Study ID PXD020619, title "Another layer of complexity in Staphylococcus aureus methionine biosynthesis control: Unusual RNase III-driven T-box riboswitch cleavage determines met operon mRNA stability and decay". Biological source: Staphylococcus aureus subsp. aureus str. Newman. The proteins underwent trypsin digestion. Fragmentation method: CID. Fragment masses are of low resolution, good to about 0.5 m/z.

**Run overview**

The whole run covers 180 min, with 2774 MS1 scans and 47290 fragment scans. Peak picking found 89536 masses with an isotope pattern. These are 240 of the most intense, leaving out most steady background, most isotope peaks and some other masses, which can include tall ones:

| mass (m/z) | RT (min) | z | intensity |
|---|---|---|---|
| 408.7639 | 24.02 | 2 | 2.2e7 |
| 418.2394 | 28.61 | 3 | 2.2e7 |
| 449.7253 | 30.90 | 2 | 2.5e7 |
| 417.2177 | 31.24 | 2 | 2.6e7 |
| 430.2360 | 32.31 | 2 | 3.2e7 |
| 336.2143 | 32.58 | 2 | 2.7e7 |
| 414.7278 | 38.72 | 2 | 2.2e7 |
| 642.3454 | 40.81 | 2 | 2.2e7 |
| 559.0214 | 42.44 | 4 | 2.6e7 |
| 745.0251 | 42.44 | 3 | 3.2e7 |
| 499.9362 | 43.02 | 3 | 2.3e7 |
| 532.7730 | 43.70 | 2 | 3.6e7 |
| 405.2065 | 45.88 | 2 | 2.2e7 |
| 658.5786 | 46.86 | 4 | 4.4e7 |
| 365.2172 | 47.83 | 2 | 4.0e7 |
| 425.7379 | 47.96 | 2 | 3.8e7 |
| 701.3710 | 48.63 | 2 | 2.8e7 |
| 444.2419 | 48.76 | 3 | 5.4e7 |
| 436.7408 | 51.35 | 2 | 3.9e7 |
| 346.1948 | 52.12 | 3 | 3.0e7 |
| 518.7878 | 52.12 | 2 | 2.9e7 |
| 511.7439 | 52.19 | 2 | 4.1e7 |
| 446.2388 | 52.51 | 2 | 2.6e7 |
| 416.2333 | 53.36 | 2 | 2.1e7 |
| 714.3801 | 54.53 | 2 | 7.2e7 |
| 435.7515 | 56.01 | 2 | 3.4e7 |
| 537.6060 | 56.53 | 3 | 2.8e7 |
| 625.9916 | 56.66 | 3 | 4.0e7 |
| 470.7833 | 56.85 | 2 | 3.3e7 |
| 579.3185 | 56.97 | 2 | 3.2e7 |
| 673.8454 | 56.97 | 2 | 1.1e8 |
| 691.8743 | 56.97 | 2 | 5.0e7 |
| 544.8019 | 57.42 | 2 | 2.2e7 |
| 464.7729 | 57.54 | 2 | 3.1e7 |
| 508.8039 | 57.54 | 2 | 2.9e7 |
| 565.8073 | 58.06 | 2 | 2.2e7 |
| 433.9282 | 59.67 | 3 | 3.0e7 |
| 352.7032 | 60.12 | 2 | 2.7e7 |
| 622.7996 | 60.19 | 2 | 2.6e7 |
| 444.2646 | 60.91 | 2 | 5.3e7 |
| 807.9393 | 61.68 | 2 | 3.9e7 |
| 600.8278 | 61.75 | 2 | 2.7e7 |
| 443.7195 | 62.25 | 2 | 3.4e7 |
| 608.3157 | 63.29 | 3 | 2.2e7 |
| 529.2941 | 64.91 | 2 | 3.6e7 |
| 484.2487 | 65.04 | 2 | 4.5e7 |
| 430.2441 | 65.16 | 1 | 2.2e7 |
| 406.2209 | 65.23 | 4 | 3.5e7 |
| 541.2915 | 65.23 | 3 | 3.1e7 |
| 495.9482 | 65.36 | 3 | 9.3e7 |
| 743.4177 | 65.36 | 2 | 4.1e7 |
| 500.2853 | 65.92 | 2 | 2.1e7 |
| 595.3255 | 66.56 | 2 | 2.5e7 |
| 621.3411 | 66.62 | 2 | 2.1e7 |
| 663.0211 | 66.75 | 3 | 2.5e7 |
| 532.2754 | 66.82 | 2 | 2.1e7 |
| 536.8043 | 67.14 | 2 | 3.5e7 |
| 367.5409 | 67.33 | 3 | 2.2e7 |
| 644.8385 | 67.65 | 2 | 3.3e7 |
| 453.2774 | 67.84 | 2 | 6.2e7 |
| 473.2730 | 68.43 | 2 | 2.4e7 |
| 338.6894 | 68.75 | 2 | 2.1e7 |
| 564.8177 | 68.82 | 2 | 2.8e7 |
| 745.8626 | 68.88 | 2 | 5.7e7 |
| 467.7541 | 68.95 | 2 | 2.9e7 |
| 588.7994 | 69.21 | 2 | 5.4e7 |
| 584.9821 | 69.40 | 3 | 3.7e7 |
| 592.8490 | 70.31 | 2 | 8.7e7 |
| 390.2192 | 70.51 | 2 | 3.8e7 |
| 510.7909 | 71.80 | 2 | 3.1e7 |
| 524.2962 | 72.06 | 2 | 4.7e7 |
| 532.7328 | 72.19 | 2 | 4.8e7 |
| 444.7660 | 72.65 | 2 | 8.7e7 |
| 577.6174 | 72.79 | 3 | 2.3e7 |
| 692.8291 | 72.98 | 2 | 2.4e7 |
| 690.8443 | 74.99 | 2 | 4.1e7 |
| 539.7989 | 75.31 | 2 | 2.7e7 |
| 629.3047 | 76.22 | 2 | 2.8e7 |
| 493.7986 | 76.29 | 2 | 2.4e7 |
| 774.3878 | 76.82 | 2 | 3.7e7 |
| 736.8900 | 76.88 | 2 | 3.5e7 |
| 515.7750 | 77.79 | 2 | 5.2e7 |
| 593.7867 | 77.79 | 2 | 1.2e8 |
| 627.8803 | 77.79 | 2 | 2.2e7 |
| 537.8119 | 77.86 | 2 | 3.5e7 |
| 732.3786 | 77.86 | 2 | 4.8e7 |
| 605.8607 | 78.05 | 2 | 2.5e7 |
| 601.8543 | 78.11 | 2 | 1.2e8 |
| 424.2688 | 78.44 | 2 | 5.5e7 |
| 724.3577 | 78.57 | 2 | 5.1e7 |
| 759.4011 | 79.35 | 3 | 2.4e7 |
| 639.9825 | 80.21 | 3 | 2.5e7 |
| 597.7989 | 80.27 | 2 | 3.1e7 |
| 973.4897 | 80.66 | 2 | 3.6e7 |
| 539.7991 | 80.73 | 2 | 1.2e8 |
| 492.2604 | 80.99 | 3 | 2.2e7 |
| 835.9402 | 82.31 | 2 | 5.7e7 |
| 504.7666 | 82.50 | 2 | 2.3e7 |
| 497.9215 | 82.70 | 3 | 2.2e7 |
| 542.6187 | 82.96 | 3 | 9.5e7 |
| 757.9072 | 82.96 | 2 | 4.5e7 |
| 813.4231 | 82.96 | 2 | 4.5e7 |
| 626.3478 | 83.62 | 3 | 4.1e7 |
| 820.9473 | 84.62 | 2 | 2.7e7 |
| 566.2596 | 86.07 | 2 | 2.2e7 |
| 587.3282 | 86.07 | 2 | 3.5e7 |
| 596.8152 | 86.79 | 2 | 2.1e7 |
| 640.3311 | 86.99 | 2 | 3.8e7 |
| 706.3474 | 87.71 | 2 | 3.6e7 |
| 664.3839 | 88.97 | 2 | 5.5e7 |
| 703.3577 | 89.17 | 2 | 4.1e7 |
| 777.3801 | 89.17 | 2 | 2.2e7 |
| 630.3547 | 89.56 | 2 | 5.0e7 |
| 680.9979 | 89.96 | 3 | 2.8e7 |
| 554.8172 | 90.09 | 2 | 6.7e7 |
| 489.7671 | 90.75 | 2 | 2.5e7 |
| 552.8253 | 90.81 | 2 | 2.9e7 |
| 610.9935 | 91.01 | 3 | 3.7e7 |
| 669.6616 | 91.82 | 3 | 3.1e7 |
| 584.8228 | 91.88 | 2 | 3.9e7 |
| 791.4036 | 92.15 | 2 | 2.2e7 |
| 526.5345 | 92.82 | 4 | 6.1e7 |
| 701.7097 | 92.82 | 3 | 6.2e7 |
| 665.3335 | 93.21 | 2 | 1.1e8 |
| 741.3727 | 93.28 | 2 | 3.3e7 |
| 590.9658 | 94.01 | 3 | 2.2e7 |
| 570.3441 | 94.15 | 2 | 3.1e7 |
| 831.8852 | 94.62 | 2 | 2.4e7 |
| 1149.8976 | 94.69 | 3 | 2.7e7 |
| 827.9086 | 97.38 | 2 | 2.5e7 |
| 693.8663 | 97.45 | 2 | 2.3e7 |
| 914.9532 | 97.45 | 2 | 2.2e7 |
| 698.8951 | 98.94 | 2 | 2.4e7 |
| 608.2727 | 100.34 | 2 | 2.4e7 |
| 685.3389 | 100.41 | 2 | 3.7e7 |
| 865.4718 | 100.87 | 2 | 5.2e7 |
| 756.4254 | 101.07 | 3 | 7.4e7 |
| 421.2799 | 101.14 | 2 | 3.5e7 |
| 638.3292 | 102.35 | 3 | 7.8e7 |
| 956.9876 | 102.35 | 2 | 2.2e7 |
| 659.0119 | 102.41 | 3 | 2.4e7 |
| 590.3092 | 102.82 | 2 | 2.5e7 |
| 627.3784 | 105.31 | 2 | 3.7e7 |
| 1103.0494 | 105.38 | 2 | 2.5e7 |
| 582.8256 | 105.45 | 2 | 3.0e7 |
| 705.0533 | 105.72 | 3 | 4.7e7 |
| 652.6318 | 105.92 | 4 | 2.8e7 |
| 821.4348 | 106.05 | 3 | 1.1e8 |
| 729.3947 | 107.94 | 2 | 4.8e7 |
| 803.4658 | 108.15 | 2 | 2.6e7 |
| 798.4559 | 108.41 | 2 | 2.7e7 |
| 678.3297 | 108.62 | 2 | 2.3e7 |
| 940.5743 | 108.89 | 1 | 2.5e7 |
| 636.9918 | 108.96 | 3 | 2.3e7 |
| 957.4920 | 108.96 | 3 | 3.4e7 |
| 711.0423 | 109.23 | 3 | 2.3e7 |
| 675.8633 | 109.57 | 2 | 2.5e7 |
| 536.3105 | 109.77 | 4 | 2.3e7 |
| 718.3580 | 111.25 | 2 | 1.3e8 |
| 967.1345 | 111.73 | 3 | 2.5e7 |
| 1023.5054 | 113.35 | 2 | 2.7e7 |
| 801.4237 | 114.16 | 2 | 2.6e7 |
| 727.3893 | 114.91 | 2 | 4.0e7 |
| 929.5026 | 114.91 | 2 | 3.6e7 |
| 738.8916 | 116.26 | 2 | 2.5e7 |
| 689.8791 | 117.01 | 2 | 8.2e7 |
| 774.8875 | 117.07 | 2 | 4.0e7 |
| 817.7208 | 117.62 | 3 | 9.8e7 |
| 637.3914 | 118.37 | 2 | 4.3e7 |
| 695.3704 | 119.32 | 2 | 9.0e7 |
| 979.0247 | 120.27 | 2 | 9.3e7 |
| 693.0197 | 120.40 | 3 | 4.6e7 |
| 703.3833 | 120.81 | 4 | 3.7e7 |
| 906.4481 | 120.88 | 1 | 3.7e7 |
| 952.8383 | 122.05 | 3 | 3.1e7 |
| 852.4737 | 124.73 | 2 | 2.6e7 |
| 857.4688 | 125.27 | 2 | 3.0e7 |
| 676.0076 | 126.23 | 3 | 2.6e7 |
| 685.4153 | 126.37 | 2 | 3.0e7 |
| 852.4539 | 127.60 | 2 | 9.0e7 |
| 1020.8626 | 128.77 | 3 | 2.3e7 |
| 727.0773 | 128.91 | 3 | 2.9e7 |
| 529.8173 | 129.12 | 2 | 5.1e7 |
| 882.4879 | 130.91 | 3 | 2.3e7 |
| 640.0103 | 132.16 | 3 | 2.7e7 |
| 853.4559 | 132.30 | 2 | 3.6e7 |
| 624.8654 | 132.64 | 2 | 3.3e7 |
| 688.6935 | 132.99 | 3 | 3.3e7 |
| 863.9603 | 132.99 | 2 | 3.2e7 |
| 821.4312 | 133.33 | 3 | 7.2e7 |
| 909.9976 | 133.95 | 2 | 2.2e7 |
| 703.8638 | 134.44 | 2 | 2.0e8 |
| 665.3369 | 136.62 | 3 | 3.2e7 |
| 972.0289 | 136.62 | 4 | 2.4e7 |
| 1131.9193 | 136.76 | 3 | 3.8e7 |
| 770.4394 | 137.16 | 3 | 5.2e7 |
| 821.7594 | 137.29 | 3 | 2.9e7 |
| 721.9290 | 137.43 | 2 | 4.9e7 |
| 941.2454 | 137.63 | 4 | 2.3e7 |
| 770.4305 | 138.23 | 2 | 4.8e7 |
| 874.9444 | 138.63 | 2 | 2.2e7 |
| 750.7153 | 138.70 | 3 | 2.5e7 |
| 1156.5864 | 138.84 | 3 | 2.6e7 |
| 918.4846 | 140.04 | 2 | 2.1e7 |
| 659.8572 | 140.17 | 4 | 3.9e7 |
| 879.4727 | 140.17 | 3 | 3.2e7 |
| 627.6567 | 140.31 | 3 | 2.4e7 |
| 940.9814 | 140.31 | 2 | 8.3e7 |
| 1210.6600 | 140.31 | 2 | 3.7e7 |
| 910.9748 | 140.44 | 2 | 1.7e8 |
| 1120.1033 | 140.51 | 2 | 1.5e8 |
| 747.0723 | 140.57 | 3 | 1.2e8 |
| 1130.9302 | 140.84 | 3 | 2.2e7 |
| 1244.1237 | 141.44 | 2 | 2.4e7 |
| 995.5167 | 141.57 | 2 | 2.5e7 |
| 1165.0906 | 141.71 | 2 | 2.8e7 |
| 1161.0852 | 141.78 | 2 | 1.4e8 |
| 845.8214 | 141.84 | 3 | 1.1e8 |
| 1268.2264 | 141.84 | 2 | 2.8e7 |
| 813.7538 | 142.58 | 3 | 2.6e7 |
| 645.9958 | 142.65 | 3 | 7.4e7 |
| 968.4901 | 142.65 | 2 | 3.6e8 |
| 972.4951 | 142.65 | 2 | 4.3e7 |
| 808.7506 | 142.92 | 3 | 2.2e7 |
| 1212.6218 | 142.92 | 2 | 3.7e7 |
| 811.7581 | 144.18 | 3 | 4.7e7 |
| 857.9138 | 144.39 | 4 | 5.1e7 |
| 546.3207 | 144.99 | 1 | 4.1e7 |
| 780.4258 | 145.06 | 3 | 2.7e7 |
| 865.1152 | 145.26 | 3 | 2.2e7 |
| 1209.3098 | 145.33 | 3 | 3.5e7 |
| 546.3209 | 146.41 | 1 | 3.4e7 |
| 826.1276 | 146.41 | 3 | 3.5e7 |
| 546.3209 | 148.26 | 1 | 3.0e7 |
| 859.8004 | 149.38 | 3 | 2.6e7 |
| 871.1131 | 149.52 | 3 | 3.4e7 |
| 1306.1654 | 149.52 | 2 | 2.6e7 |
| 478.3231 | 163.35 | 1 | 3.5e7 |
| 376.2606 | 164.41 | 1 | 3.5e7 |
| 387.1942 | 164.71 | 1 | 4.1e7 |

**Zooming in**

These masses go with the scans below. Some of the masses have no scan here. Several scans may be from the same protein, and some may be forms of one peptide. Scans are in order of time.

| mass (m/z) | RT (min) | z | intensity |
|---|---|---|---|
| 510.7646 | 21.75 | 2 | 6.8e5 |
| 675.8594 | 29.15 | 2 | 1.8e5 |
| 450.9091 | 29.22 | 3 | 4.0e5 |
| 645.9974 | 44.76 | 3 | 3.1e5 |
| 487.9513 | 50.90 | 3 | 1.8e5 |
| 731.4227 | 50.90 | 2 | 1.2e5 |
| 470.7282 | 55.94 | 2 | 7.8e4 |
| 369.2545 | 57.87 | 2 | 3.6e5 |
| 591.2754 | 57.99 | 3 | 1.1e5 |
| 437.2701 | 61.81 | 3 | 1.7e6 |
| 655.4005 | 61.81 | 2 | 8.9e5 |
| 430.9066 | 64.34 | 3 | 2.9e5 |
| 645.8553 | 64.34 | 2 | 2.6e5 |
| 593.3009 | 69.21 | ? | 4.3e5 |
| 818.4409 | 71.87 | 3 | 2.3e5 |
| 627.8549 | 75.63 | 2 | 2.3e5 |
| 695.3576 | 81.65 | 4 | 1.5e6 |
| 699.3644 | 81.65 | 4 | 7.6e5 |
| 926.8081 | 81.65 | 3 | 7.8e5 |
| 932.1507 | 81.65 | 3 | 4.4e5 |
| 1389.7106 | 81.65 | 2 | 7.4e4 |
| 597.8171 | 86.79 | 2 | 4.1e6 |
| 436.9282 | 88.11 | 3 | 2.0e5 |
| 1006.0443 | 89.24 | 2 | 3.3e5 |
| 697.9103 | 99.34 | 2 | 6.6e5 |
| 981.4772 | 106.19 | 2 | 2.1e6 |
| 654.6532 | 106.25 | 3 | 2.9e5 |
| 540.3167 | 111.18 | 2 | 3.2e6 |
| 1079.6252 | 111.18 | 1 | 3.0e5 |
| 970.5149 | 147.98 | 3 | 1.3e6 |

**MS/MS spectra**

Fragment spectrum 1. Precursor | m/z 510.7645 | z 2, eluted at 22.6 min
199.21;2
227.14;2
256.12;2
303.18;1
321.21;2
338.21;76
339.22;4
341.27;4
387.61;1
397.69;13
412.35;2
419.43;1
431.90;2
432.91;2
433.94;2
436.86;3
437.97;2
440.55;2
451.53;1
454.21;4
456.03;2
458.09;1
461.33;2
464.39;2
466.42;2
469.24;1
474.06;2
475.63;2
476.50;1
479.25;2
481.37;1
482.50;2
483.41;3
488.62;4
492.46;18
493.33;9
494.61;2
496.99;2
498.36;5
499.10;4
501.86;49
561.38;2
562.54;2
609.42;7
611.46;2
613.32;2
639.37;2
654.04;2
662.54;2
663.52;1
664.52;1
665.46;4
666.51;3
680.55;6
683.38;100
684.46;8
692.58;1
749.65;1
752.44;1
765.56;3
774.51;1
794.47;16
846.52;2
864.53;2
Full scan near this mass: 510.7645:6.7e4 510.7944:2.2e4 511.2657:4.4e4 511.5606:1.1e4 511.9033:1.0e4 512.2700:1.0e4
Peptide call: RTPVNDYR [good]
Source protein: DNA gyrase subunit A (gyrA, P20831)
Assigned peaks:
* 338.21 = y2
* 454.21 = b4
* 683.38 = b6
* 321.21 = y2-NH3
* 665.46 = b6-H2O
* 501.86 = parent-H2O++
* 684.46 = b6 isotope

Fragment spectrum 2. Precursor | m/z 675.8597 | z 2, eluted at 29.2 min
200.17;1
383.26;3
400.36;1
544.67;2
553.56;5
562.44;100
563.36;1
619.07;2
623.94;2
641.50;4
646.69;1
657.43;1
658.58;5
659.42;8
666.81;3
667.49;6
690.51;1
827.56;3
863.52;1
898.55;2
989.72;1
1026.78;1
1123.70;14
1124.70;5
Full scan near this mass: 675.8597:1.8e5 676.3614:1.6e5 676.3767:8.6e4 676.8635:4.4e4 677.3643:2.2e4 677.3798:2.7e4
Peptide call: NIPQAHQSLTNK [firm]
Source protein: D-3-phosphoglycerate dehydrogenase (serA, A0A0H3KDB7)
Assigned peaks:
* 562.44 = y5
* 827.56 = y7
* 898.55 = y8
* 1123.70 = y10
* 989.72 = b9
* 553.56 = y10-H2O++
* 563.36 = y5 isotope
* 1124.70 = y10 isotope

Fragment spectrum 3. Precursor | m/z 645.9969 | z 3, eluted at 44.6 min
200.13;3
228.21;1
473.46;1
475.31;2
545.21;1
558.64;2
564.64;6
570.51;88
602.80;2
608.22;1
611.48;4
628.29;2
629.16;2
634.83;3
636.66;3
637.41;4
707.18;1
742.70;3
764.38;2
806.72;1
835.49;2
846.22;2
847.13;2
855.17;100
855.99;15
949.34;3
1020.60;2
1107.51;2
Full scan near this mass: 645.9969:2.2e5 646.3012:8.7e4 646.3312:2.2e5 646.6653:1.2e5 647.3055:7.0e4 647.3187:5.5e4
Peptide call: NIPQAHQSLTNKEWNR [good]
Source protein: D-3-phosphoglycerate dehydrogenase (serA, A0A0H3KDB7)
Assigned peaks:
* 742.70 = y12++
* 855.17 = y14++
* 570.51 = y14+++
* 200.13 = a2

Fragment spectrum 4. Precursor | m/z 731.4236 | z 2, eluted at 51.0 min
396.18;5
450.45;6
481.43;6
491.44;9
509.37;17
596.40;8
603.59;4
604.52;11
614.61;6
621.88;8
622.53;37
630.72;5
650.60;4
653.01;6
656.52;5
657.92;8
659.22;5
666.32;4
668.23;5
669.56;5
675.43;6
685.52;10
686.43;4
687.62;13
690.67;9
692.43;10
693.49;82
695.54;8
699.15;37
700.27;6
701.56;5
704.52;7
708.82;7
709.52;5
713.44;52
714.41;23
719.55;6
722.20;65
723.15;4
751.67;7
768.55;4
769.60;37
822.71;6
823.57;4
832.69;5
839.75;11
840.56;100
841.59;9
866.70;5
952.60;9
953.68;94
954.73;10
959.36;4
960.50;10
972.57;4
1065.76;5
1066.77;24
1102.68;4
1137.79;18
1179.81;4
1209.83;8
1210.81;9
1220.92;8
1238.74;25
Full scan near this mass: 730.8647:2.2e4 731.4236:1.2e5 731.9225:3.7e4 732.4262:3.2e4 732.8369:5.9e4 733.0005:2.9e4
Peptide call: SK(+8)TAIIFPGQGAQK(+8) [firm]
Source protein: Malonyl CoA-acyl carrier protein transacylase (fabD, Q93QD4)
Assigned peaks:
* 596.40 = y6
* 693.49 = y7
* 840.56 = y8
* 953.68 = y9
* 1066.77 = y10
* 1137.79 = y11
* 1238.74 = y12
* 509.37 = b5
* 622.53 = b6
* 769.60 = b7
* 866.70 = b8
* 1179.81 = b12
* 491.44 = b5-H2O
* 604.52 = b6-H2O
* 751.67 = b7-H2O
* 481.43 = a5
* 722.20 = parent-H2O++
* 841.59 = y8 isotope
* 954.73 = y9 isotope

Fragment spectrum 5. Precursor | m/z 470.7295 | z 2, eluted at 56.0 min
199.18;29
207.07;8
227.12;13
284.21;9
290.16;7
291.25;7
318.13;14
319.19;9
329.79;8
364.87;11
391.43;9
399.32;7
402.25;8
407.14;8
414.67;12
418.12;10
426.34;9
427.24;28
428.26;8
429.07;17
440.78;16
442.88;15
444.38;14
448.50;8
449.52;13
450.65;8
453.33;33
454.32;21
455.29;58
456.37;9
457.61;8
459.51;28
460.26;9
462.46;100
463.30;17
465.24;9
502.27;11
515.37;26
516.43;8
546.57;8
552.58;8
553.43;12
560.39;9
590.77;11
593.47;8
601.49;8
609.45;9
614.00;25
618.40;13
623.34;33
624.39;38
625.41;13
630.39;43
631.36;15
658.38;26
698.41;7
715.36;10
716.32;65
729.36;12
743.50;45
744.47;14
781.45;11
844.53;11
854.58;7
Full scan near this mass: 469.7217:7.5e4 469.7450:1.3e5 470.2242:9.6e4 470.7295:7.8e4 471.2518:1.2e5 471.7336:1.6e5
Peptide call: unknown

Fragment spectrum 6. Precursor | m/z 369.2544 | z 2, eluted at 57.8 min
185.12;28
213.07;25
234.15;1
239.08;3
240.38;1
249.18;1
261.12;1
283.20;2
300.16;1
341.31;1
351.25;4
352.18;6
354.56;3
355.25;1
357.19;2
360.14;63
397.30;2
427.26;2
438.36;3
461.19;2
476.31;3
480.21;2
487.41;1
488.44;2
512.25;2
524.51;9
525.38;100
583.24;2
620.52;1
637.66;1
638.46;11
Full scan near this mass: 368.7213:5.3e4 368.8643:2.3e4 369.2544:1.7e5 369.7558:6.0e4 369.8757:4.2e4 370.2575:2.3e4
Peptide call: VLSGLIK(+8) [firm]
Source protein: Malonyl CoA-acyl carrier protein transacylase (fabD, Q93QD4)
Assigned peaks:
* 438.36 = y4
* 525.38 = y5
* 638.46 = y6
* 213.07 = b2
* 185.12 = a2
* 360.14 = parent-H2O++

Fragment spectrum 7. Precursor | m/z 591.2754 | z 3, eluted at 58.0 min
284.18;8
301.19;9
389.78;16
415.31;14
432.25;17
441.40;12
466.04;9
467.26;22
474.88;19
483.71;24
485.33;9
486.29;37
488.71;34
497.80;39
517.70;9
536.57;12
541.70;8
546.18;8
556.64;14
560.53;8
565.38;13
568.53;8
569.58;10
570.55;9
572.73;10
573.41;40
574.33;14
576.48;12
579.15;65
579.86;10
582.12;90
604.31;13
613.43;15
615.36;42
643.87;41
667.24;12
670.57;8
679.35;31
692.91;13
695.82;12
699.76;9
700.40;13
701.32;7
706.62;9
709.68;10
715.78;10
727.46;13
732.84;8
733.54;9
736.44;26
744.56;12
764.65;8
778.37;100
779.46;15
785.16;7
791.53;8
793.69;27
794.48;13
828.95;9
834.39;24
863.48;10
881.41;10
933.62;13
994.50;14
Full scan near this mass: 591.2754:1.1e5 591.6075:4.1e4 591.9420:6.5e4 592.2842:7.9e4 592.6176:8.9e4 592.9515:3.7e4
Peptide call: YHPHGDSSIYEAMVR(+10) [firm]
Source protein: DNA gyrase subunit A (gyrA, P20831)
Assigned peaks:
* 284.18 = y2
* 415.31 = y3
* 486.29 = y4
* 615.36 = y5
* 778.37 = y6
* 301.19 = b2
* 881.41 = b8
* 441.40 = b8++
* 994.50 = b9
* 497.80 = b9++
* 579.15 = b10++
* 643.87 = b11++
* 679.35 = b12++
* 432.25 = b8-H2O++
* 488.71 = b9-H2O++
* 670.57 = b12-H2O++
* 779.46 = y6 isotope

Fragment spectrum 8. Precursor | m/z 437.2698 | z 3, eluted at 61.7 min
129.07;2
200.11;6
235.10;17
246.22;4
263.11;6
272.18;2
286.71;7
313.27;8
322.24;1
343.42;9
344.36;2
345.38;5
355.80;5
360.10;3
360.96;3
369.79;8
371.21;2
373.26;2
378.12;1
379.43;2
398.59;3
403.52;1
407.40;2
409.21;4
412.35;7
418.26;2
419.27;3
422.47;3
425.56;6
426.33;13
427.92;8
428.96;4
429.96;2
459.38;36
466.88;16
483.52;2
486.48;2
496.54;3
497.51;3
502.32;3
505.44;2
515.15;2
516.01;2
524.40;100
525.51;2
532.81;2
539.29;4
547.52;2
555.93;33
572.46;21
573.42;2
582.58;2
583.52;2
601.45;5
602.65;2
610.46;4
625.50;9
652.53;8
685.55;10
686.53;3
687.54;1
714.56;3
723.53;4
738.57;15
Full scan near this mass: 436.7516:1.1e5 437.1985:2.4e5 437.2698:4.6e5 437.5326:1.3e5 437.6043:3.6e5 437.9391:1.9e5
Peptide call: AKPSLQIINVAR [firm]
Source protein: D-3-phosphoglycerate dehydrogenase (serA, A0A0H3KDB7)
Assigned peaks:
* 246.22 = y2
* 345.38 = y3
* 459.38 = y4
* 572.46 = y5
* 685.55 = y6
* 343.42 = y6++
* 407.40 = y7++
* 555.93 = y10++
* 497.51 = b5
* 625.50 = b6
* 313.27 = b6++
* 738.57 = b7
* 369.79 = b7++
* 426.33 = b8++
* 483.52 = b9++
* 573.42 = y5 isotope
* 686.53 = y6 isotope

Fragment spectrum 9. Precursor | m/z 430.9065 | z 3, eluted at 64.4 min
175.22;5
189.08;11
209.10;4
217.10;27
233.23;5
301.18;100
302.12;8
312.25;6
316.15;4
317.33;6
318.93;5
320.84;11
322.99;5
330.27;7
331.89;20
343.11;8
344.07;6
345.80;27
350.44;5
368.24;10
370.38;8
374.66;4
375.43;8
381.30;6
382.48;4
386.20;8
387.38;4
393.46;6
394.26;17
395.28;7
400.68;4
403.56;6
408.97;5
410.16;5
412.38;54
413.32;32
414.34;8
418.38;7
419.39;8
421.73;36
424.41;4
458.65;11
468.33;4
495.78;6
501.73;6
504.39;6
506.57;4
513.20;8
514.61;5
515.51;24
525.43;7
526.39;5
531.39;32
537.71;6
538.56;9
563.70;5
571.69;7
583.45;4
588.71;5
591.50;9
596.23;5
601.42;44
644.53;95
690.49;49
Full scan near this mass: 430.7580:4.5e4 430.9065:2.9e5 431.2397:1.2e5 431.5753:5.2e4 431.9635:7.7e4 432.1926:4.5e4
Peptide call: LKGYEVPELSR [firm]
Source protein: DNA gyrase subunit A (gyrA, P20831)
Assigned peaks:
* 175.22 = y1
* 375.43 = y3
* 504.39 = y4
* 601.42 = y5
* 301.18 = y5++
* 591.50 = b5
* 690.49 = b6
* 345.80 = b6++
* 394.26 = b7++
* 458.65 = b8++
* 515.51 = b9++

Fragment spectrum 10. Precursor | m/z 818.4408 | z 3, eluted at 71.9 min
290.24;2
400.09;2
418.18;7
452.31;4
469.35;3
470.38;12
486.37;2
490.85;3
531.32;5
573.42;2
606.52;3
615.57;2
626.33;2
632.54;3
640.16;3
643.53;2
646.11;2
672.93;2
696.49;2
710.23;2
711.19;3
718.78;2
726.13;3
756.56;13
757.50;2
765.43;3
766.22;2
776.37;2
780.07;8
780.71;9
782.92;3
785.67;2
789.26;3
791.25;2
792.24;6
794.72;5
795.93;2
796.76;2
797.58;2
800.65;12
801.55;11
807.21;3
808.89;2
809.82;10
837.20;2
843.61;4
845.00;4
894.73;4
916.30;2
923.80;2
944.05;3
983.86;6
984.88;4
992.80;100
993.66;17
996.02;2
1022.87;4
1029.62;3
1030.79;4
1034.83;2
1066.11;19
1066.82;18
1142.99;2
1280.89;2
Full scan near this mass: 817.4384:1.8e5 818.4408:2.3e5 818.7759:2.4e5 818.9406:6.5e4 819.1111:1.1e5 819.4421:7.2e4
Peptide call: DAK(+8)FPVVQNVNAQGETDK(+8)EVIK(+8) [good]
Source protein: Malonyl CoA-acyl carrier protein transacylase (fabD, Q93QD4)
Assigned peaks:
* 632.54 = y5
* 894.73 = y16++
* 944.05 = y17++
* 992.80 = y18++
* 1066.11 = y19++
* 756.56 = y20+++
* 780.07 = y21+++
* 470.38 = b4
* 765.43 = b7
* 452.31 = b4-H2O

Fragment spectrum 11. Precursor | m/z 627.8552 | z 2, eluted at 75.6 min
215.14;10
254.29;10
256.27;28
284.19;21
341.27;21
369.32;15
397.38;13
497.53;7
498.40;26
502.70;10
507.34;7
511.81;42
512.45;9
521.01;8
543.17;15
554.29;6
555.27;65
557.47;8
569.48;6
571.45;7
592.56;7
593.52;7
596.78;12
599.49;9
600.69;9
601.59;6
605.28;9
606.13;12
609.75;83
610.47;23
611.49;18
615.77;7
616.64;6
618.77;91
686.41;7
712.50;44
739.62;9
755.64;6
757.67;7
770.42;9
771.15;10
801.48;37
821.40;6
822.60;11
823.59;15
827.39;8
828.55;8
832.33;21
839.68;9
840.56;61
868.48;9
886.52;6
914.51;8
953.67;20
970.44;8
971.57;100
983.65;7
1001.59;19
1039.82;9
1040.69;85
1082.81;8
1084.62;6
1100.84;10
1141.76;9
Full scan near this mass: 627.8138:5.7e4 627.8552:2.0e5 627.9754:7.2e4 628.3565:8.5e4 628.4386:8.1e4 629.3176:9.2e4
Peptide call: LTSIQTLEDVK(+8) [firm]
Source protein: Malonyl CoA-acyl carrier protein transacylase (fabD, Q93QD4)
Assigned peaks:
* 254.29 = y2
* 369.32 = y3
* 498.40 = y4
* 611.49 = y5
* 712.50 = y6
* 840.56 = y7
* 953.67 = y8
* 1040.69 = y9
* 521.01 = y9++
* 1141.76 = y10
* 571.45 = y10++
* 215.14 = b2
* 757.67 = b7
* 886.52 = b8
* 1001.59 = b9
* 822.60 = y7-H2O
* 823.59 = y7-NH3
* 284.19 = b3-H2O
* 397.38 = b4-H2O
* 739.62 = b7-H2O
* 868.48 = b8-H2O
* 983.65 = b9-H2O
* 1082.81 = b10-H2O
* 618.77 = parent-H2O++

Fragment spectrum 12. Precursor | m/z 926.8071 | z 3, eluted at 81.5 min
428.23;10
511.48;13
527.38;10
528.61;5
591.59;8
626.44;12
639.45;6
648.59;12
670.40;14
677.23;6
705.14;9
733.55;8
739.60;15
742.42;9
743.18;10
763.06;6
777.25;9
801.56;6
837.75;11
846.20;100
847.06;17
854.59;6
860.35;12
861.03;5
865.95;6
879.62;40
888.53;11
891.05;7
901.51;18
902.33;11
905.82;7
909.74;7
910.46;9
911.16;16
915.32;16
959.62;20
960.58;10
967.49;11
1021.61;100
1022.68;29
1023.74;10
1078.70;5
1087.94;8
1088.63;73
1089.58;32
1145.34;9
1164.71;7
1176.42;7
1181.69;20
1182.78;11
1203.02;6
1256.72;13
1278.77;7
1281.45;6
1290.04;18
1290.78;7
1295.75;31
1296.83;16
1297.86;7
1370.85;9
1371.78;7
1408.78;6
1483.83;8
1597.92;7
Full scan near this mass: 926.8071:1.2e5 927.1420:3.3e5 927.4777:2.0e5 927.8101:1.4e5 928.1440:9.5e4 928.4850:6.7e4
Peptide call: SLSSDDKIIEPANINC(cam)PGQIVVSGHK [firm]
Source protein: Malonyl CoA-acyl carrier protein transacylase (fabD, Q93QD4)
Assigned peaks:
* 428.23 = y4
* 527.38 = y5
* 626.44 = y6
* 739.60 = y7
* 1021.61 = y10
* 511.48 = y10++
* 1181.69 = y11
* 591.59 = y11++
* 1295.75 = y12
* 648.59 = y12++
* 1408.78 = y13
* 705.14 = y13++
* 846.20 = y16++
* 910.46 = y17++
* 967.49 = y18++
* 1087.94 = y20++
* 1145.34 = y21++
* 1203.02 = y22++
* 1290.04 = y24++
* 860.35 = y24+++
* 959.62 = b9
* 1088.63 = b10
* 1256.72 = b12
* 1370.85 = b13
* 1483.83 = b14
* 742.42 = b14++
* 1597.92 = b15
* 879.62 = b16++
* 1176.42 = b22++
* 1164.71 = y11-NH3
* 1278.77 = y12-NH3
* 901.51 = y17-H2O++
* 1078.70 = y20-H2O++
* 960.58 = b9 isotope
* 1022.68 = y10 isotope
* 1089.58 = b10 isotope
* 1182.78 = y11 isotope
* 1296.83 = y12 isotope
* 1371.78 = b13 isotope

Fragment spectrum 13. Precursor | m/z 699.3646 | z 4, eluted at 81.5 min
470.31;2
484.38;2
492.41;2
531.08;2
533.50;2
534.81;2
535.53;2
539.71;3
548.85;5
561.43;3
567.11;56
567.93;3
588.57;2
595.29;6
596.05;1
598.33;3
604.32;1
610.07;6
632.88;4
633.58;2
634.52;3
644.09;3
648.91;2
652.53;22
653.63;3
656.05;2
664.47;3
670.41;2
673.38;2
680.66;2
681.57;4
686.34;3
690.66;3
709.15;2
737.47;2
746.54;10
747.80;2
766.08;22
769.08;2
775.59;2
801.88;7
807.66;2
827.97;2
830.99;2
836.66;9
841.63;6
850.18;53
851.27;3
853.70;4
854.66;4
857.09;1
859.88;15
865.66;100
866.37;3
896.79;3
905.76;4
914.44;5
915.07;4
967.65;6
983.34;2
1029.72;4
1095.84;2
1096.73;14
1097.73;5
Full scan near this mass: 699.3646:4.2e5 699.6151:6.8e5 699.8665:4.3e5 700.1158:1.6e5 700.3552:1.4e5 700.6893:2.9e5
Peptide call: SLSSDDK(+8)IIEPANINC(cam)PGQIVVSGHK(+8) [firm]
Source protein: Malonyl CoA-acyl carrier protein transacylase (fabD, Q93QD4)
Assigned peaks:
* 535.53 = y5
* 634.52 = y6
* 1029.72 = y10
* 652.53 = y12++
* 709.15 = y13++
* 766.08 = y14++
* 850.18 = y16++
* 567.11 = y16+++
* 865.66 = y24+++
* 967.65 = b9
* 1096.73 = b10
* 746.54 = b14++
* 836.66 = y23+++ or b8-H2O
* 1097.73 = b10 isotope

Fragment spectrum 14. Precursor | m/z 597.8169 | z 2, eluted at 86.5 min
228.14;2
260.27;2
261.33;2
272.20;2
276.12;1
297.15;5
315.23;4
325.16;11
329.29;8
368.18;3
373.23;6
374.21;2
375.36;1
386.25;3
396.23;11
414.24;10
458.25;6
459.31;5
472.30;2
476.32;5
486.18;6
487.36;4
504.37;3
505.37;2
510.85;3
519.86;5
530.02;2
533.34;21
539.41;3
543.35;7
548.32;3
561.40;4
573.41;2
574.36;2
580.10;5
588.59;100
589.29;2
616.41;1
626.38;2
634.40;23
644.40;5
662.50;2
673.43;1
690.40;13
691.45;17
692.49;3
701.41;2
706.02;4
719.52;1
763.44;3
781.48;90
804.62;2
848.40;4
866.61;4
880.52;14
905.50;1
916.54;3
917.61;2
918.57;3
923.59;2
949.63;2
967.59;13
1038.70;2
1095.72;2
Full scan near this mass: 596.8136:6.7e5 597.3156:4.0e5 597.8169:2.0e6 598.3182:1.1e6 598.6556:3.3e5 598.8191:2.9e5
Peptide call: VGASVFTGFGPR [firm]
Source protein: D-3-phosphoglycerate dehydrogenase (serA, A0A0H3KDB7)
Assigned peaks:
* 272.20 = y2
* 329.29 = y3
* 476.32 = y4
* 533.34 = y5
* 634.40 = y6
* 781.48 = y7
* 880.52 = y8
* 967.59 = y9
* 519.86 = y10++
* 1095.72 = y11
* 548.32 = y11++
* 315.23 = b4
* 414.24 = b5
* 561.40 = b6
* 866.61 = b9
* 458.25 = y4-H2O
* 763.44 = y7-H2O
* 297.15 = b4-H2O
* 396.23 = b5-H2O
* 543.35 = b6-H2O
* 644.40 = b7-H2O
* 701.41 = b8-H2O
* 848.40 = b9-H2O
* 905.50 = b10-H2O
* 386.25 = a5
* 691.45 = a8
* 588.59 = parent-H2O++

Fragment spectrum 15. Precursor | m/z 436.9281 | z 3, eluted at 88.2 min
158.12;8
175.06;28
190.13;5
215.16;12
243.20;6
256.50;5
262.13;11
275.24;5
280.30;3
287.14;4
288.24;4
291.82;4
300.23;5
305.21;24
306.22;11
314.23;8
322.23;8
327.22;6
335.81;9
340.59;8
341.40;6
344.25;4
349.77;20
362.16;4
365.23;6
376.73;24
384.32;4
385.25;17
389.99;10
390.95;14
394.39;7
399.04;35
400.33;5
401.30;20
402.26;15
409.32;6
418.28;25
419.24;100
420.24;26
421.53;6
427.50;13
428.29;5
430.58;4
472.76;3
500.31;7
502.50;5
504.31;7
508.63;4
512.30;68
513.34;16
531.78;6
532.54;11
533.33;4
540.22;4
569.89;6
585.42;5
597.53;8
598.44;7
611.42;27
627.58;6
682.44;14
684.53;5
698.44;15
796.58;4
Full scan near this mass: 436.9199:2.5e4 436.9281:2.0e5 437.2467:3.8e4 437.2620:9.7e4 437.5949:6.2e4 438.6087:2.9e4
Peptide call: TKGLINAVFFAK [firm]
Source protein: D-3-phosphoglycerate dehydrogenase (serA, A0A0H3KDB7)
Assigned peaks:
* 365.23 = y3
* 512.30 = y4
* 611.42 = y5
* 682.44 = y6
* 796.58 = y7
* 287.14 = b3
* 400.33 = b4
* 314.23 = b6++
* 698.44 = b7
* 349.77 = b7++
* 472.76 = b9++
* 305.21 = b6-H2O++
* 399.04 = y7++ or b8++

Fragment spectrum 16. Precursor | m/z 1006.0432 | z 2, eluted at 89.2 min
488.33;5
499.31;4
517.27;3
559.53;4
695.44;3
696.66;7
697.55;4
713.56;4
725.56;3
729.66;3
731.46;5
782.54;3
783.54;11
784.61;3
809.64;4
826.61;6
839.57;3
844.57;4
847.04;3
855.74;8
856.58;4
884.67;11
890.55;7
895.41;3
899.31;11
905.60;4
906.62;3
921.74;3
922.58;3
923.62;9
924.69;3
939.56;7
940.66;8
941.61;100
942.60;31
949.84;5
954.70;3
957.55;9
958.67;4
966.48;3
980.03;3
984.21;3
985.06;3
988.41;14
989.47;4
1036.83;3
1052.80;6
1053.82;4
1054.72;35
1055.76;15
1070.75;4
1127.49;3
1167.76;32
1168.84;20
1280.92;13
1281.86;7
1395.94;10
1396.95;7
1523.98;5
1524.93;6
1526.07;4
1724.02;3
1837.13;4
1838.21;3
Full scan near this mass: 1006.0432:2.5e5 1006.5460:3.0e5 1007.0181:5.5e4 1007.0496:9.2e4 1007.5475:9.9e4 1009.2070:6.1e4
Peptide call: LTSGQEDILIGTSHASLIR [firm]
Source protein: DNA gyrase subunit A (gyrA, P20831)
Assigned peaks:
* 488.33 = y4
* 559.53 = y5
* 696.66 = y6
* 783.54 = y7
* 884.67 = y8
* 941.61 = y9
* 1054.72 = y10
* 1167.76 = y11
* 1280.92 = y12
* 1395.94 = y13
* 1524.93 = y14
* 855.74 = y16++
* 899.31 = y17++
* 949.84 = y18++
* 731.46 = b7
* 844.57 = b8
* 957.55 = b9
* 1070.75 = b10
* 1523.98 = b15
* 1724.02 = b17
* 1837.13 = b18
* 923.62 = y9-H2O
* 1036.83 = y10-H2O
* 826.61 = b8-H2O
* 939.56 = b9-H2O
* 1052.80 = b10-H2O
* 940.66 = y18-H2O++ or b9-NH3
* 697.55 = y6 isotope
* 784.61 = y7 isotope
* 924.69 = y9-H2O isotope
* 942.60 = y9 isotope
* 958.67 = b9 isotope
* 1053.82 = b10-H2O isotope
* 1055.76 = y10 isotope
* 1168.84 = y11 isotope
* 1281.86 = y12 isotope
* 1396.95 = y13 isotope
* 1526.07 = y14 isotope
* 1838.21 = b18 isotope

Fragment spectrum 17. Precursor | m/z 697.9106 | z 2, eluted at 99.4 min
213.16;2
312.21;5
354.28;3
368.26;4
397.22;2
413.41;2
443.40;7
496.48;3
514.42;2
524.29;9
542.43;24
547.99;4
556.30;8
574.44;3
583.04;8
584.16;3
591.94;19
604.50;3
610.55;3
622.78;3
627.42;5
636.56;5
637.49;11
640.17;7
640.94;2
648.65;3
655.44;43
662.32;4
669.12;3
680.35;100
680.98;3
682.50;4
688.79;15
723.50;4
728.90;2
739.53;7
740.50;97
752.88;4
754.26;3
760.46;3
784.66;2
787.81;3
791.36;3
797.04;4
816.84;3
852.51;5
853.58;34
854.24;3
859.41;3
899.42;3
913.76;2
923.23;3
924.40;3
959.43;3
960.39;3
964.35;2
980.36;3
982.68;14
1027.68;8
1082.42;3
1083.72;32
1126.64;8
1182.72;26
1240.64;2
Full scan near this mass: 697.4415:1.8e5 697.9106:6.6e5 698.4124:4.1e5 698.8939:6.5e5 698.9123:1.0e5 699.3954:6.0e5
Peptide call: IVVTEIPFQVNK(+8) [firm]
Source protein: DNA gyrase subunit A (gyrA, P20831)
Assigned peaks:
* 368.26 = y3
* 496.48 = y4
* 740.50 = y6
* 853.58 = y7
* 982.68 = y8
* 1083.72 = y9
* 1182.72 = y10
* 591.94 = y10++
* 213.16 = b2
* 312.21 = b3
* 413.41 = b4
* 542.43 = b5
* 655.44 = b6
* 1027.68 = b9
* 1126.64 = b10
* 723.50 = y6-NH3
* 524.29 = b5-H2O
* 637.49 = b6-H2O
* 514.42 = a5
* 688.79 = parent-H2O++

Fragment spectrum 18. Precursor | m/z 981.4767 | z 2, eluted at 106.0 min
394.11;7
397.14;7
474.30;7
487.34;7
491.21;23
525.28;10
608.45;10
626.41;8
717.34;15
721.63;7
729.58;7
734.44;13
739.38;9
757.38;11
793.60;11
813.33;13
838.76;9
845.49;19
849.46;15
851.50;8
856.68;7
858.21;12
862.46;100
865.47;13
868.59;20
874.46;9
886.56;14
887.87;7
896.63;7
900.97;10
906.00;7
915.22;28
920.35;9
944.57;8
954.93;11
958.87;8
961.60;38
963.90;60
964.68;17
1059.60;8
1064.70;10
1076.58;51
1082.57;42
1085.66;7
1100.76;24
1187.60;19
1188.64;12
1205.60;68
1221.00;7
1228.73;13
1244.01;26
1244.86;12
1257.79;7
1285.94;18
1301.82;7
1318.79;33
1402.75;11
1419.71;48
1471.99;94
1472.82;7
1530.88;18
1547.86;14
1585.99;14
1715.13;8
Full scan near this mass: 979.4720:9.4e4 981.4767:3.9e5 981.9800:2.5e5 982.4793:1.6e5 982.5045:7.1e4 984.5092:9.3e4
Against scan 11, this peptide measures about 707.24 Da heavier. Recurring here: that scan's b7 and b8. Shifted by that mass: scan 11's y2 to 961.60 (y8 here), y3 to 1076.58 (y9 here), y4 to 1205.60 (y10 here), y5 to 1318.79 (y11 here), y6 to 1419.71 (y12 here).
Peptide call: LTSIQTLEDVKGWNEND [firm]
Source protein: Malonyl CoA-acyl carrier protein transacylase (fabD, Q93QD4)
Assigned peaks:
* 491.21 = y4
* 734.44 = y6
* 862.46 = y7
* 961.60 = y8
* 1076.58 = y9
* 1205.60 = y10
* 1318.79 = y11
* 1419.71 = y12
* 1547.86 = y13
* 874.46 = y15++
* 757.38 = b7
* 886.56 = b8
* 1100.76 = b10
* 1228.73 = b11
* 1285.94 = b12
* 1471.99 = b13
* 1585.99 = b14
* 793.60 = b14++
* 1715.13 = b15
* 858.21 = b15++
* 915.22 = b16++
* 474.30 = y4-NH3
* 717.34 = y6-NH3
* 845.49 = y7-NH3
* 944.57 = y8-NH3
* 1059.60 = y9-NH3
* 1187.60 = y10-H2O
* 1301.82 = y11-NH3
* 1402.75 = y12-NH3
* 1530.88 = y13-NH3
* 525.28 = b5-H2O
* 626.41 = b6-H2O
* 739.38 = b7-H2O
* 868.59 = b8-H2O
* 729.58 = a7
* 1257.79 = a12
* 1188.64 = y10-H2O isotope
* 1472.82 = b13 isotope

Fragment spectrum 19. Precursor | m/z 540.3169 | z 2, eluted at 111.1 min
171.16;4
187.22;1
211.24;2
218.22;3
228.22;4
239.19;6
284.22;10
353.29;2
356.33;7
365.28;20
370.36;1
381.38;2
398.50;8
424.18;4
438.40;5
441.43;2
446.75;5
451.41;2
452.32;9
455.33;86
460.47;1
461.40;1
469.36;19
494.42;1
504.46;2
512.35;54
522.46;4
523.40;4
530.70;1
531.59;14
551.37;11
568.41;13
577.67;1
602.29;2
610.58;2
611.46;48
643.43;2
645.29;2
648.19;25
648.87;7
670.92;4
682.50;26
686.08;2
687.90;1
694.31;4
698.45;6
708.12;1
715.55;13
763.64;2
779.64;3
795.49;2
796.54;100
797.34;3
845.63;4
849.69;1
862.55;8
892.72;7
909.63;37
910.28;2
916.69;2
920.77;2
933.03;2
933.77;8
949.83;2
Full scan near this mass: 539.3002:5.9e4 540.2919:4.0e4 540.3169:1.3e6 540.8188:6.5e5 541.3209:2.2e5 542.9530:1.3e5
Compared with scan 15, this peptide measures about 229.14 Da lighter. Recurring here: scan 15's y3, y4, y5, y6 and y7. Moved by the same mass: that scan's b4 to 171.16 (b2 here), b7 to 469.36 (b5 here).
Peptide call: GLINAVFFAK [firm]
Source protein: D-3-phosphoglycerate dehydrogenase (serA, A0A0H3KDB7)
Assigned peaks:
* 218.22 = y2
* 365.28 = y3
* 512.35 = y4
* 611.46 = y5
* 682.50 = y6
* 796.54 = y7
* 909.63 = y8
* 455.33 = y8++
* 171.16 = b2
* 284.22 = b3
* 469.36 = b5
* 568.41 = b6
* 715.55 = b7
* 862.55 = b8
* 381.38 = b4-NH3
* 452.32 = b5-NH3
* 551.37 = b6-NH3
* 698.45 = b7-NH3
* 845.63 = b8-NH3
* 916.69 = b9-NH3
* 531.59 = parent-H2O++

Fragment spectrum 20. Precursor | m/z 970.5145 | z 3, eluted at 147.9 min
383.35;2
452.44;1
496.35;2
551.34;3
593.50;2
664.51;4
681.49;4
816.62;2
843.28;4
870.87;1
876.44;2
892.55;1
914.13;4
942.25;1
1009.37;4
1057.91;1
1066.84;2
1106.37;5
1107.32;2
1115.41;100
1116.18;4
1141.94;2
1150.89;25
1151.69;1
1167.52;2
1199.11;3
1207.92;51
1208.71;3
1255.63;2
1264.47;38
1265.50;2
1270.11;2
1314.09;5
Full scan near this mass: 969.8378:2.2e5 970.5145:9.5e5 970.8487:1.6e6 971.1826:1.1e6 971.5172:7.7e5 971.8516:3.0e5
Peptide call: GILVINAPDGNTISATEHTLAMLLSMAR [good]
Source protein: D-3-phosphoglycerate dehydrogenase (serA, A0A0H3KDB7)
Assigned peaks:
* 1115.41 = y21++
* 1150.89 = y22++
* 1207.92 = y23++
* 1264.47 = y24++
* 843.28 = y24+++
* 1314.09 = y25++
* 914.13 = y26+++
* 496.35 = b5
* 681.49 = b7
* 593.50 = b6-NH3
* 664.51 = b7-NH3

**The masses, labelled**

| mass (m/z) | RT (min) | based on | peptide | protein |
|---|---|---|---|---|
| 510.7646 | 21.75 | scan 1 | RTPVNDYR | gyrA |
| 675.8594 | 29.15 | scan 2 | NIPQAHQSLTNK | serA |
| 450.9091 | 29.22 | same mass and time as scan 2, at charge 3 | NIPQAHQSLTNK | serA |
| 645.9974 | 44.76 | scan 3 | NIPQAHQSLTNKEWNR | serA |
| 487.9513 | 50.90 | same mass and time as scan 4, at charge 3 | SK(+8)TAIIFPGQGAQK(+8) | fabD |
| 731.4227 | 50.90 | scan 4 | SK(+8)TAIIFPGQGAQK(+8) | fabD |
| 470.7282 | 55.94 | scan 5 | unassigned | - |
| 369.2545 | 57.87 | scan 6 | VLSGLIK(+8) | fabD |
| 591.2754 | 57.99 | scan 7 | YHPHGDSSIYEAMVR(+10) | gyrA |
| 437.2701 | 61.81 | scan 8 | AKPSLQIINVAR | serA |
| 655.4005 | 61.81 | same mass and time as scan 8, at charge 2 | AKPSLQIINVAR | serA |
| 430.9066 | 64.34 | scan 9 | LKGYEVPELSR | gyrA |
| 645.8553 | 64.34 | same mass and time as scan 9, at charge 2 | LKGYEVPELSR | gyrA |
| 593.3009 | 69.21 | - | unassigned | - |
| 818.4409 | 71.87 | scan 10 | DAK(+8)FPVVQNVNAQGETDK(+8)EVIK(+8) | fabD |
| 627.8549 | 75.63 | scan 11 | LTSIQTLEDVK(+8) | fabD |
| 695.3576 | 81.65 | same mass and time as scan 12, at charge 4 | SLSSDDKIIEPANINC(cam)PGQIVVSGHK | fabD |
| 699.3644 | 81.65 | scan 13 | SLSSDDK(+8)IIEPANINC(cam)PGQIVVSGHK(+8) | fabD |
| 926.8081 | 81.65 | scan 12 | SLSSDDKIIEPANINC(cam)PGQIVVSGHK | fabD |
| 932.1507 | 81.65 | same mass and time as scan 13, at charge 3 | SLSSDDK(+8)IIEPANINC(cam)PGQIVVSGHK(+8) | fabD |
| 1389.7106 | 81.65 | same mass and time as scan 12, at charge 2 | SLSSDDKIIEPANINC(cam)PGQIVVSGHK | fabD |
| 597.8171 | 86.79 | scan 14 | VGASVFTGFGPR | serA |
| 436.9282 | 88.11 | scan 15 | TKGLINAVFFAK | serA |
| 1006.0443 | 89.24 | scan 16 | LTSGQEDILIGTSHASLIR | gyrA |
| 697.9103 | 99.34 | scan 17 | IVVTEIPFQVNK(+8) | gyrA |
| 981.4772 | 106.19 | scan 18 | LTSIQTLEDVKGWNEND | fabD |
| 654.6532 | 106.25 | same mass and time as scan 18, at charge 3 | LTSIQTLEDVKGWNEND | fabD |
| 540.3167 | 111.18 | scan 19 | GLINAVFFAK | serA |
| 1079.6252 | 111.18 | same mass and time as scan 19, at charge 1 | GLINAVFFAK | serA |
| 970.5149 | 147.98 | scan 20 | GILVINAPDGNTISATEHTLAMLLSMAR | serA |

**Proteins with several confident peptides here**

- Scans 1, 7, 9, 16 and 17: 5 peptides of DNA gyrase subunit A (gyrA, P20831). These scans cover residues 78-92, 259-270, 570-580, 656-674 and 726-733 of its 889 residues.
- Scans 2, 3, 8, 14, 15, 19 and 20: 7 peptides of D-3-phosphoglycerate dehydrogenase (serA, A0A0H3KDB7). These scans cover residues 90-133, 211-234 and 430-441 of its 534 residues.
- Scans 4, 6, 10, 11, 12, 13 and 18: 6 peptides of Malonyl CoA-acyl carrier protein transacylase (fabD, Q93QD4). These scans cover residues 2-15, 146-171, 221-242, 278-284 and 292-308 of its 308 residues.